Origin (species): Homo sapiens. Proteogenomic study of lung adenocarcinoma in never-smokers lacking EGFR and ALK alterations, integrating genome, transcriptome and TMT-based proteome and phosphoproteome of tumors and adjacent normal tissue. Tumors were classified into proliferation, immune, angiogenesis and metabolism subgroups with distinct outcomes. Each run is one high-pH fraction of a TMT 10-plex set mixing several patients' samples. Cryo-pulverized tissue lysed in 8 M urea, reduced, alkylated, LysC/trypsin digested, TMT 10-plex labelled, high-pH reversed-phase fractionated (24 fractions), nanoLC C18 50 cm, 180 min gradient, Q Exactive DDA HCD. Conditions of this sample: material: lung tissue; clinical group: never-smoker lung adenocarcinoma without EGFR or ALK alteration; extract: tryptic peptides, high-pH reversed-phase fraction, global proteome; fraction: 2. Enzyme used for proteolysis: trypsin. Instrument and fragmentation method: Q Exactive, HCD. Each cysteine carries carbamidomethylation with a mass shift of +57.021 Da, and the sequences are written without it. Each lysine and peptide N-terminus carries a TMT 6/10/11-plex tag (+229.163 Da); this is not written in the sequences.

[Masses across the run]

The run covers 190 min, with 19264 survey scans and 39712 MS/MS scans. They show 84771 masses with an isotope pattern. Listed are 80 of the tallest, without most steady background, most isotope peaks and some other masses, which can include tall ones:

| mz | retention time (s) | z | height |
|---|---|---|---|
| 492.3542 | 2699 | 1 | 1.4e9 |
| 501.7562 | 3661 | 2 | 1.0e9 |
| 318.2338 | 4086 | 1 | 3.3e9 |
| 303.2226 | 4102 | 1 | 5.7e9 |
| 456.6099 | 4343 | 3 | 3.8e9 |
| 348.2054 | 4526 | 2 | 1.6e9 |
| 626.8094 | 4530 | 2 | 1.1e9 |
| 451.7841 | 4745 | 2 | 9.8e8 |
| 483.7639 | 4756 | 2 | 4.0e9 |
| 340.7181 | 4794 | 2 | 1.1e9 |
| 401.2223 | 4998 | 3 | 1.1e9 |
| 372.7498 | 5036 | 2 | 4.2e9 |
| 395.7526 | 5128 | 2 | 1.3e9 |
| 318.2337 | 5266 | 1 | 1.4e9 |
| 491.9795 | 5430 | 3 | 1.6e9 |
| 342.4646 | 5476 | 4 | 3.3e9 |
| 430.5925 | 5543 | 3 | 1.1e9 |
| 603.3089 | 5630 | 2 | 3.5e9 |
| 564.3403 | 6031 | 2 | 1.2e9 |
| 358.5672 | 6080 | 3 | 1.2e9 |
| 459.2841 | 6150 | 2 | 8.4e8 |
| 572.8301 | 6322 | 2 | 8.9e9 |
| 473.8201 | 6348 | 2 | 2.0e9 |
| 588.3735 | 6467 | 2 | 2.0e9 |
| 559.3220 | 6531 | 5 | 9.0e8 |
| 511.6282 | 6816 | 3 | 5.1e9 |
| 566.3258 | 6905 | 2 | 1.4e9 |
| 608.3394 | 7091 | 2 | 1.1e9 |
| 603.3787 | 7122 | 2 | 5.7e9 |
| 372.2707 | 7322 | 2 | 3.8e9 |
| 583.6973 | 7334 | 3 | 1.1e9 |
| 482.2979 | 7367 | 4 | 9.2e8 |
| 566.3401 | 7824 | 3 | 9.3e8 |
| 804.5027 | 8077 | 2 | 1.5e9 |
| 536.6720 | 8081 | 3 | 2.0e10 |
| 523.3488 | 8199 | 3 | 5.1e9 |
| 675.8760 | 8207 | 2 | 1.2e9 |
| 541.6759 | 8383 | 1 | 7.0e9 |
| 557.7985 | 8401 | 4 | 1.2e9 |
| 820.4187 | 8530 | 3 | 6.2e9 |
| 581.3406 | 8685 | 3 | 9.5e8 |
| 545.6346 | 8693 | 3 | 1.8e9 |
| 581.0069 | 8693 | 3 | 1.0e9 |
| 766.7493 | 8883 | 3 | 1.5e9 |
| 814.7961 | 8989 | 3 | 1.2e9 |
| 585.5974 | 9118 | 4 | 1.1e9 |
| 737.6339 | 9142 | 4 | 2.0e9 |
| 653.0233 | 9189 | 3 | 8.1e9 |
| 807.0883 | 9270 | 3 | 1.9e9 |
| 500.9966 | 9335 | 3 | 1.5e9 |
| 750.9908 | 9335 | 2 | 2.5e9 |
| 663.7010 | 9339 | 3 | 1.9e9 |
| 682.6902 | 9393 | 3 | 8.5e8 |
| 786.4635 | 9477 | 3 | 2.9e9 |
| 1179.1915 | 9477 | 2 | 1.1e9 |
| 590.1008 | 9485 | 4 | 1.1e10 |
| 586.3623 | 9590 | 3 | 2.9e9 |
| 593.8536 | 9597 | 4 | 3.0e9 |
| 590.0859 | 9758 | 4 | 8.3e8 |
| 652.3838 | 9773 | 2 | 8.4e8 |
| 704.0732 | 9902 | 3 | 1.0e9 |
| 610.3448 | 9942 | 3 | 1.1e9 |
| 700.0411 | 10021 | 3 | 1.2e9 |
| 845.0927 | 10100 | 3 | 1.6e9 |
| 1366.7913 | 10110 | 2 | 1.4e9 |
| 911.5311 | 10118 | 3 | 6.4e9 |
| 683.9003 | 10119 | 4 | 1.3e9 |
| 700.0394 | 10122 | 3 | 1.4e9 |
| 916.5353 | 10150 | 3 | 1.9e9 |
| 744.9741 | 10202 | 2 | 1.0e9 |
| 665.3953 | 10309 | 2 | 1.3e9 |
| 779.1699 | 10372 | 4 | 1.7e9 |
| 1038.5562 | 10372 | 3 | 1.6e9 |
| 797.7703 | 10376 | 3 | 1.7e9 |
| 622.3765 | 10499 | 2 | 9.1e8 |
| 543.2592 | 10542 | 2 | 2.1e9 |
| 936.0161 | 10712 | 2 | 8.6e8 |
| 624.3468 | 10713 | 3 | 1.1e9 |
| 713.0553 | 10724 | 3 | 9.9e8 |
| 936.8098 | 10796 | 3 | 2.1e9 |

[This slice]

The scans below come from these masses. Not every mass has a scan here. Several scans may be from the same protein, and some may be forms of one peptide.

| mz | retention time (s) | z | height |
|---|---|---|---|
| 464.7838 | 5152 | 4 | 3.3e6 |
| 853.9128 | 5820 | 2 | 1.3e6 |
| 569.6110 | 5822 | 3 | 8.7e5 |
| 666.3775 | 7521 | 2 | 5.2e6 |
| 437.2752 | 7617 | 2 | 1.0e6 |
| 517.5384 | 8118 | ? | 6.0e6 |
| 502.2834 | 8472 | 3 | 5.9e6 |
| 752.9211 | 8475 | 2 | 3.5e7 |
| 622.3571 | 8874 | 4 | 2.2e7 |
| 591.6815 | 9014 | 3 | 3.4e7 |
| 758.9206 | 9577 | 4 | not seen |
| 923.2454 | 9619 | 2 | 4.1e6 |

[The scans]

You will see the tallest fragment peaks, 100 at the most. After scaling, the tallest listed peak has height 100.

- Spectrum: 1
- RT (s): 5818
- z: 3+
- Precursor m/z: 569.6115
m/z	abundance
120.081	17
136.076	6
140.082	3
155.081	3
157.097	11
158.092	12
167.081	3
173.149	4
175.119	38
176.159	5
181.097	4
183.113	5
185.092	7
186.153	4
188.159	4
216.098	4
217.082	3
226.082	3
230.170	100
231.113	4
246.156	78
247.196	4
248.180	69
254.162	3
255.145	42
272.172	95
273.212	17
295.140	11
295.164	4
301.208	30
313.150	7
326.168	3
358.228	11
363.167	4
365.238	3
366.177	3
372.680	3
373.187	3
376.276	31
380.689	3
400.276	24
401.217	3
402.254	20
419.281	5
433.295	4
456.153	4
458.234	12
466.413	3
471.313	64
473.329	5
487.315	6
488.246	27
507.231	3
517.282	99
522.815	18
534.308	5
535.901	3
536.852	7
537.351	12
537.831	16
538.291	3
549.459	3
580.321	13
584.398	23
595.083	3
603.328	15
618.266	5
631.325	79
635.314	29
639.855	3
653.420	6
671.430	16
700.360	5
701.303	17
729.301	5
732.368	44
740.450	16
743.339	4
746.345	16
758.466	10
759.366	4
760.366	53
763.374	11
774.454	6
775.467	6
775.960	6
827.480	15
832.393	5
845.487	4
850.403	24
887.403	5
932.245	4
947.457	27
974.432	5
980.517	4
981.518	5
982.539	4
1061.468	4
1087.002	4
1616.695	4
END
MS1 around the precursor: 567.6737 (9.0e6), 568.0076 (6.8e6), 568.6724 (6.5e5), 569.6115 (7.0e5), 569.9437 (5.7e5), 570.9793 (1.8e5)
Interpretation: ATDNEPSQFSEPR [0.99]
From: EMILIN-2 (EMILIN2, Q9BXX0)
Peaks accounted for:
175.12 y1
272.17 y2
401.22 y3
488.25 y4
635.31 y5
763.37 y6
850.40 y7
947.46 y8
301.21 b1
402.25 b2
517.28 b3
631.33 b4
760.37 b5
158.09 y1-17
254.16 y2-18
255.15 y2-17
746.35 y6-17
373.19 y6-18^2
832.39 y7-18
743.34 b5-17
273.21 a1
603.33 a4
732.37 a5
157.10 internal-PS-28
167.08 internal-PS-18
185.09 internal-PS
216.10 internal-SQ
217.08 internal-TD
295.14 internal-PSQ-18
313.15 internal-PSQ
363.17 internal-SQF
120.08 imm F
230.17 tag ion

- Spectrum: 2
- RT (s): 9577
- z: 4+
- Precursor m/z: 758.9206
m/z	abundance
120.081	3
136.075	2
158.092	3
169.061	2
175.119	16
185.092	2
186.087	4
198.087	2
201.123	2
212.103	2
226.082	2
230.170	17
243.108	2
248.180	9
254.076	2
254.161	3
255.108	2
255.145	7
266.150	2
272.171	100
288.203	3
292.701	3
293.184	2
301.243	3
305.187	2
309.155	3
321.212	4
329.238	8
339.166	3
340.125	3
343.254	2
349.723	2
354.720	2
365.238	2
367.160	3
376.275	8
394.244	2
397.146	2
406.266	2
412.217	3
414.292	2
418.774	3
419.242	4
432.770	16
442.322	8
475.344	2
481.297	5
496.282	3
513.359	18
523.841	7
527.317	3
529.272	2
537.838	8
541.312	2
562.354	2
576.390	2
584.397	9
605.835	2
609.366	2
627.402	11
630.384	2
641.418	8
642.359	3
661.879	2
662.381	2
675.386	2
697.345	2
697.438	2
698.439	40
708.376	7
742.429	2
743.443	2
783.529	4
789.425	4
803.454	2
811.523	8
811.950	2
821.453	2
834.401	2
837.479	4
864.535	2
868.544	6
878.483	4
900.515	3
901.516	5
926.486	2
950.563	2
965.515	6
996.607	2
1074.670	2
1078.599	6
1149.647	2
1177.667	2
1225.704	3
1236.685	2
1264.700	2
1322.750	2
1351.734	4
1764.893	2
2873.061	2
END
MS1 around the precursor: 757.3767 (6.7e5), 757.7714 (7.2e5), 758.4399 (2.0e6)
Interpretation: KYNPIPSVQLMGNGFHFLAGEPR picked at isotope +2 [0.80] / KYNPIPSVQLMGN(+0.98)GFHFLAGEPR picked at isotope +1 [0.05]
The 1 Da shift has two readings: isotope or deamidation.
From: Complement component C6 (C6, P13671)
Fragments explained for the leading candidate:
175.12 y1
272.17 y2
529.27 y5
642.36 y6
789.43 y7
926.49 y8
864.54 b3
432.77 b3^2
481.30 b4^2
1074.67 b5
537.84 b5^2
743.44 b9^2
158.09 y1-17
254.16 y2-18
255.15 y2-17
412.22 internal-PSVQ
120.08 imm F
136.08 imm Y
230.17 tag ion

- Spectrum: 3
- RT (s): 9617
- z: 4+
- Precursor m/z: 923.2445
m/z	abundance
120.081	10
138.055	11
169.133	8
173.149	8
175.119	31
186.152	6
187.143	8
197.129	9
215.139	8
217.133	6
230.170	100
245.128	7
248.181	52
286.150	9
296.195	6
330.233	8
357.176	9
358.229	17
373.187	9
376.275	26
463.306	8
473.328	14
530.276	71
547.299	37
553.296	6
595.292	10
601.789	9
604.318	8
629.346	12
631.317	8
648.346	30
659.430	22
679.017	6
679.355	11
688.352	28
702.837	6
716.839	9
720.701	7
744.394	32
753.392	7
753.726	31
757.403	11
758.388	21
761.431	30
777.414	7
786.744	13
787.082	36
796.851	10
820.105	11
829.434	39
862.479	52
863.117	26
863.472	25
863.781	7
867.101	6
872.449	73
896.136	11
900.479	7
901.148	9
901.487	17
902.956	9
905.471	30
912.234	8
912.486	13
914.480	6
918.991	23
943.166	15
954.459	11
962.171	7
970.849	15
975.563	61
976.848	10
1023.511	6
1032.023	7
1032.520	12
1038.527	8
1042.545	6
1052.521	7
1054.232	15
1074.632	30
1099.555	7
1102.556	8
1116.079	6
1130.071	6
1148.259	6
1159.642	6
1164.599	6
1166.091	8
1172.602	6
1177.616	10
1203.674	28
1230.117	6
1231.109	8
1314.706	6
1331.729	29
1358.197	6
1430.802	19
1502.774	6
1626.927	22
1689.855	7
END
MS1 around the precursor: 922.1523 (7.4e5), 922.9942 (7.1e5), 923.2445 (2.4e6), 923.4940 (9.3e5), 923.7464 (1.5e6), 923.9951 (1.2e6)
Interpretation: QGDVECQRTECIKPVVQEVLTITPFQR picked at isotope +1 [0.99]
From: Complement component C6 (C6, P13671)
Peaks accounted for:
175.12 y1
547.30 y4
648.35 y5
761.43 y6
862.48 y7
975.56 y8
1074.63 y9
1203.67 y10
1331.73 y11
1430.80 y12
1626.93 y14
358.23 b1
530.28 b3
629.35 b4
758.39 b5
601.79 b8^2
716.84 b10^2
796.85 b11^2
1032.02 b13^2
688.35 b13^3
720.70 b14^3
753.73 b15^3
786.74 b16^3
829.43 b17^3
872.45 b18^3
905.47 b19^3
943.17 b20^3
976.85 b21^3
286.15 y2-17
631.32 y5-17
1314.71 y11-17
1023.51 b13-17^2
330.23 a1
169.13 internal-PV-28
187.14 internal-LT-28
197.13 internal-PV
215.14 internal-LT
217.13 internal-PF-28
245.13 internal-PF
296.20 internal-PVV
357.18 internal-VQE
373.19 internal-PFQ
553.30 internal-PVVQE
120.08 imm F
230.17 tag ion
787.08 b16^3 13C
1032.52 b13^2 13C

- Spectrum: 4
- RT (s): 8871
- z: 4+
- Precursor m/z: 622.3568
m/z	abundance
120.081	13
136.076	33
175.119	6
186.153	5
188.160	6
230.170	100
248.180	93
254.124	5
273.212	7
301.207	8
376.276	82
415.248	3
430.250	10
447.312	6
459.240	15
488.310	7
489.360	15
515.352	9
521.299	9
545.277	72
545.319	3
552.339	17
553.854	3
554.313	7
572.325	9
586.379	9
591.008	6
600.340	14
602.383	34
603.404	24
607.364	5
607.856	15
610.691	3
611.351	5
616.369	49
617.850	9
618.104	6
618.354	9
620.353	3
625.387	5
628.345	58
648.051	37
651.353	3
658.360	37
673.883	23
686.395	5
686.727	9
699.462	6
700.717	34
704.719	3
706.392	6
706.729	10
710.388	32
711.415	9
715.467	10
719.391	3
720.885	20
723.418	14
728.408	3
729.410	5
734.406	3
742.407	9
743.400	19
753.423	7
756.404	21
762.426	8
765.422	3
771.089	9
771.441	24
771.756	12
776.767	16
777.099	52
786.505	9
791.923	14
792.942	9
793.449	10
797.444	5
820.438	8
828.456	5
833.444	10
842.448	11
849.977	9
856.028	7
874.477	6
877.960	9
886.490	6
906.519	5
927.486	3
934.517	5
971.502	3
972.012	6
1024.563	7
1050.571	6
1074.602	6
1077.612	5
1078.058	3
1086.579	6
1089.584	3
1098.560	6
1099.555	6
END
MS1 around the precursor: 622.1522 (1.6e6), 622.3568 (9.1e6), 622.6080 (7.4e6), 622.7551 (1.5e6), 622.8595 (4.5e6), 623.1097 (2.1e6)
Interpretation: AEDLLNRVDQGAATALSRK [0.99]
From: Golgin subfamily A member 5 (GOLGA5, Q8TBA6)
Peaks accounted for:
376.28 y1
488.31 y7^2
552.34 y9^2
616.37 y10^2
673.88 y11^2
723.42 y12^2
648.05 y16^3
686.40 y17^3
729.41 y18^3
301.21 b1
430.25 b2
545.28 b3
658.36 b4
771.44 b5
521.30 b7^2
628.35 b9^2
720.89 b11^2
756.40 b12^2
791.92 b13^2
842.45 b14^2
877.96 b15^2
515.35 y2-17
602.38 y3-17
715.47 y4-17
786.51 y5-17
607.36 y10-18^2
607.86 y10-17^2
849.98 y14-17^2
906.52 y15-17^2
1024.56 b7-17
833.44 b14-18^2
273.21 a1
617.85 precursor-18^4
618.10 precursor-17^4
230.17 tag ion
618.35 precursor-17^4 13C
686.73 y17^3 13C

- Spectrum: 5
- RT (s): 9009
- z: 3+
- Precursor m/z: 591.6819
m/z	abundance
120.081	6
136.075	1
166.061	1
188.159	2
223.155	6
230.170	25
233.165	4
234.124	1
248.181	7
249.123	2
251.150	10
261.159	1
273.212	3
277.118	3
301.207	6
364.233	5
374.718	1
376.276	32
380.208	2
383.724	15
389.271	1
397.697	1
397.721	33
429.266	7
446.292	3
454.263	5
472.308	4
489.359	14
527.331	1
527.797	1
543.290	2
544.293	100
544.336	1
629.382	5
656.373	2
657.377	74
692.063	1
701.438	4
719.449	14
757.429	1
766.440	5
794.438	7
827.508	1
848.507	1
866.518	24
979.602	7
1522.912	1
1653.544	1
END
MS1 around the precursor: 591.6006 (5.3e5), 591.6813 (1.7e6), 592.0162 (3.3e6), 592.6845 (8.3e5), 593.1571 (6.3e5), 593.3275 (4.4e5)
Interpretation: AQDLHLFETLK [0.99]
From: NBAS subunit of NRZ tethering complex (NBAS, A2RRP1)
Peaks accounted for:
376.28 y1
489.36 y2
719.45 y4
866.52 y5
979.60 y6
301.21 b1
429.27 b2
544.29 b3
657.38 b4
794.44 b5
397.72 b5^2
454.26 b6^2
527.80 b7^2
701.44 y4-18
848.51 y5-18
273.21 a1
629.38 a4
766.44 a5
223.16 internal-LH-28
233.17 internal-LF-28
249.12 internal-FE-28
251.15 internal-LH
261.16 internal-LF
277.12 internal-FE
364.23 internal-LHL
120.08 imm F
230.17 tag ion

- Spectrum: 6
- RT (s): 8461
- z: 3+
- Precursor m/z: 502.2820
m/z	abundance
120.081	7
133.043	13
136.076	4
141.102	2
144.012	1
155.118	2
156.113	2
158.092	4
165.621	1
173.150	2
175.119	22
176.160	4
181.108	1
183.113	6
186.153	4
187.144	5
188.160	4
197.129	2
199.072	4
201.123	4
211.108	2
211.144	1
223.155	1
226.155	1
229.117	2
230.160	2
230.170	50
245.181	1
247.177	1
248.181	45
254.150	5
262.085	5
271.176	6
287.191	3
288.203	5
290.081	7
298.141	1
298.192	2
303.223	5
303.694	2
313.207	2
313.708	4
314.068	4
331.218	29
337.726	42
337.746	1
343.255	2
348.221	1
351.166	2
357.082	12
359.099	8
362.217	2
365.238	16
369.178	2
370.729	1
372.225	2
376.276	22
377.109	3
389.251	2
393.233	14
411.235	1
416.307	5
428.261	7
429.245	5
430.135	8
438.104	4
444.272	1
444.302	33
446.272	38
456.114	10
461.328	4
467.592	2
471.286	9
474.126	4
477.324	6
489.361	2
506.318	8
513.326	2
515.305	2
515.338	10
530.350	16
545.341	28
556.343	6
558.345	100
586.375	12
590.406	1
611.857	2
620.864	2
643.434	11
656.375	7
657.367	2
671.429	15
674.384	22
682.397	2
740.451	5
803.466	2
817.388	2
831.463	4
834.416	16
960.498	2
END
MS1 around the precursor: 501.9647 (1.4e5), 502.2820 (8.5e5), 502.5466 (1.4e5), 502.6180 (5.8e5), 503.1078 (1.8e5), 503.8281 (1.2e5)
Interpretation: TLNICEVGTIR [0.99]
From: Complement component C6 (C6, P13671)
Peaks accounted for:
175.12 y1
288.20 y2
389.25 y3
446.27 y4
545.34 y5
674.38 y6
834.42 y7
331.22 b1
444.30 b2
558.35 b3
671.43 b4
831.46 b5
960.50 b6
158.09 y1-17
271.18 y2-17
372.23 y3-17
428.26 y4-18
429.25 y4-17
656.38 y6-18
817.39 y7-17
303.22 a1
416.31 a2
530.35 a3
643.43 a4
803.47 a5
201.12 internal-EV-28
211.11 internal-EV-18
229.12 internal-EV
262.09 internal-CE-28
290.08 internal-CE
133.04 imm C(cam)
230.17 tag ion

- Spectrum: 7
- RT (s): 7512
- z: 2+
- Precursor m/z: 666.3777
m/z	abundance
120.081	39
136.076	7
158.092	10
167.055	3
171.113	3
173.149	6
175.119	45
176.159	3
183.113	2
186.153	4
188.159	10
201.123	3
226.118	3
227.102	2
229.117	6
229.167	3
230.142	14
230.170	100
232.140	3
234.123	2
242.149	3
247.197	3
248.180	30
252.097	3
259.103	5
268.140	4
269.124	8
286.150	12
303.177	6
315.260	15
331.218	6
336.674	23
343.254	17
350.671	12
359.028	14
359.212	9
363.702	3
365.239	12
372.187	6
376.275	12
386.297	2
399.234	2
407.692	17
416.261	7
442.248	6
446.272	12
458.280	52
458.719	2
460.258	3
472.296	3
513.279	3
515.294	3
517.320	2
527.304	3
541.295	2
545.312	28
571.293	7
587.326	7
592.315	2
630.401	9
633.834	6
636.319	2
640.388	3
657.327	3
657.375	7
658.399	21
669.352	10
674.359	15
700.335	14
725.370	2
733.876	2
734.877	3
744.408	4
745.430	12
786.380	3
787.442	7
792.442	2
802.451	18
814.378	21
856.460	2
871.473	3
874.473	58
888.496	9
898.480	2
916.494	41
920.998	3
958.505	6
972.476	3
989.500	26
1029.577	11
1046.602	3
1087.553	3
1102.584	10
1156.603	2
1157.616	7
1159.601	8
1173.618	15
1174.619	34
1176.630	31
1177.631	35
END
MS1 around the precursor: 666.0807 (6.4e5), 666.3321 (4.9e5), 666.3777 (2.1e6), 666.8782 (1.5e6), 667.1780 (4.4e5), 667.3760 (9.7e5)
Interpretation: LDSISGNLQR [0.99]
From: EMILIN-2 (EMILIN2, Q9BXX0)
Peaks accounted for:
175.12 y1
303.18 y2
416.26 y3
587.33 y5
674.36 y6
787.44 y7
874.47 y8
989.50 y9
343.25 b1
458.28 b2
545.31 b3
658.40 b4
745.43 b5
802.45 b6
916.49 b7
1029.58 b8
158.09 y1-17
286.15 y2-17
399.23 y3-17
513.28 y4-17
657.33 y6-17
856.46 y8-18
972.48 y9-17
527.30 b3-18
640.39 b4-18
898.48 b7-18
315.26 a1
517.32 a3
630.40 a4
888.50 a7
657.38 precursor-18^2
183.11 internal-SI-18
201.12 internal-SI
242.15 internal-LQ
259.10 internal-SGN
372.19 internal-ISGN
230.17 tag ion

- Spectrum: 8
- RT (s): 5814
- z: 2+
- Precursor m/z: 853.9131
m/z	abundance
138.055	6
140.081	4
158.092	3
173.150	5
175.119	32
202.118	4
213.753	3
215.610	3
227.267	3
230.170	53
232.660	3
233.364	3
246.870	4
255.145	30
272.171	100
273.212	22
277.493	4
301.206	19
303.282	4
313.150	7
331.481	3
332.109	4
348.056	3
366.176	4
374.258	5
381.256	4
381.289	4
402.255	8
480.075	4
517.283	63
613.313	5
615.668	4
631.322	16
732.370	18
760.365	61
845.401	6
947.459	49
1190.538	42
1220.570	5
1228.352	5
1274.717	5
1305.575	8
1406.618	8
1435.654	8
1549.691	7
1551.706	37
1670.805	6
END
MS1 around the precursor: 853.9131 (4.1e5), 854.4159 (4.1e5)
The same neutral mass as scan 1, in a different charge state and at about the same time. The peaks in common include scan 1's b1, b2, b3, b4, b5, y1, y2 and y8.
Interpretation: ATDNEPSQFSEPR [0.99]
From: EMILIN-2 (EMILIN2, Q9BXX0)
Peaks accounted for:
175.12 y1
272.17 y2
947.46 y8
1190.54 y10
1305.58 y11
1406.62 y12
301.21 b1
402.26 b2
517.28 b3
631.32 b4
760.37 b5
1435.65 b11
158.09 y1-17
255.15 y2-17
613.31 b4-18
273.21 a1
374.26 a2
732.37 a5
845.40 precursor-17^2
313.15 internal-PSQ
230.17 tag ion

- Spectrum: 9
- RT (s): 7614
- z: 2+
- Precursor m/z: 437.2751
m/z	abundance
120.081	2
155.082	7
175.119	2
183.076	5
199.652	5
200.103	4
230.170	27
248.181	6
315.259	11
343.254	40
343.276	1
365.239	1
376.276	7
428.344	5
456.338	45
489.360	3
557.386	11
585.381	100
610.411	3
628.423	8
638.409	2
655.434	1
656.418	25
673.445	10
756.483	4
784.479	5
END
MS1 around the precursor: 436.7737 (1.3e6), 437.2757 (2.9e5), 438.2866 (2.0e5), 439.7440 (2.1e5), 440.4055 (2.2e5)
Interpretation: unidentified

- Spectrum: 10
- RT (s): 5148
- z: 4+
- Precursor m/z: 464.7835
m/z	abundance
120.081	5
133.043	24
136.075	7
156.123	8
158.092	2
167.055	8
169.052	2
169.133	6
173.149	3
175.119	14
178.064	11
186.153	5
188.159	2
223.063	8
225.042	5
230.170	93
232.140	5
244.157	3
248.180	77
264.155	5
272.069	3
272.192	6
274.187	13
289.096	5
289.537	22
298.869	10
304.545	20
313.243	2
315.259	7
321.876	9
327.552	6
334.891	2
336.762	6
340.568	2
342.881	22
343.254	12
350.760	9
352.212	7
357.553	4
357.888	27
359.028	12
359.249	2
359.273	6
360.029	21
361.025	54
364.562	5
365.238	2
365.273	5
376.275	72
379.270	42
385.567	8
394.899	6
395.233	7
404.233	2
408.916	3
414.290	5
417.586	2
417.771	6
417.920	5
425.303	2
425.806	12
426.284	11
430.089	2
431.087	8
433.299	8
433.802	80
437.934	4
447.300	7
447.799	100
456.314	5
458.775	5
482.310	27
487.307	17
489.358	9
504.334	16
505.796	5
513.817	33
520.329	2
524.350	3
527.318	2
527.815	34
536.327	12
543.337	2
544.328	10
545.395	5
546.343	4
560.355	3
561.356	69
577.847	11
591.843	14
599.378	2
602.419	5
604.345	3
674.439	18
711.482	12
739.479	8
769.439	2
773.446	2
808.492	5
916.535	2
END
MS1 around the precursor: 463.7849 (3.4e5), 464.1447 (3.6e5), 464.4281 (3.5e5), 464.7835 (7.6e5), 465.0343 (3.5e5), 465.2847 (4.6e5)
Interpretation: LKGHCQLGQK [0.99]
From: Complement component C6 (C6, P13671)
Peaks accounted for:
376.28 y1
504.33 y2
561.36 y3
674.44 y4
343.25 b1
350.76 b2^2
379.27 b3^2
447.80 b4^2
298.87 b4^3
527.82 b5^2
352.21 b5^3
591.84 b6^2
394.90 b6^3
359.25 y1-17
487.31 y2-17
244.16 y2-17^2
544.33 y3-17
315.26 a1
133.04 imm C(cam)
230.17 tag ion
395.23 b6^3 13C

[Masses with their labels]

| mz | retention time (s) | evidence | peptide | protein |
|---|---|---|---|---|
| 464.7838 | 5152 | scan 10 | LKGHCQLGQK | C6 |
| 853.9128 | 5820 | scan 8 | ATDNEPSQFSEPR | EMILIN2 |
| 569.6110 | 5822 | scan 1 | ATDNEPSQFSEPR | EMILIN2 |
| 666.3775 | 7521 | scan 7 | LDSISGNLQR | EMILIN2 |
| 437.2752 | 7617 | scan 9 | no label | - |
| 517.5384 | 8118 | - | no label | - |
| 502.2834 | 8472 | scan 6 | TLNICEVGTIR | C6 |
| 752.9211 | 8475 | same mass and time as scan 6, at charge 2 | TLNICEVGTIR | C6 |
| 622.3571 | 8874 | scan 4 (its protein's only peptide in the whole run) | AEDLLNRVDQGAATALSRK | GOLGA5 (rests on one peptide) |
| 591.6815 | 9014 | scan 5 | AQDLHLFETLK | NBAS |
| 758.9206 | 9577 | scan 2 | KYNPIPSVQLMGNGFHFLAGEPR picked at isotope +2 (uncertain) | C6 |
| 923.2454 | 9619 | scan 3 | QGDVECQRTECIKPVVQEVLTITPFQR picked at isotope +1 | C6 |

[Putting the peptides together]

- Scans 1, 7 and 8: 2 peptides of EMILIN-2 (EMILIN2, Q9BXX0). These scans cover residues 143-155 and 716-725 of its 1053 residues.
- Scans 2, 3, 6 and 10: 4 peptides of Complement component C6 (C6, P13671). These scans cover residues 183-205, 694-720, 769-778 and 908-918 of its 934 residues.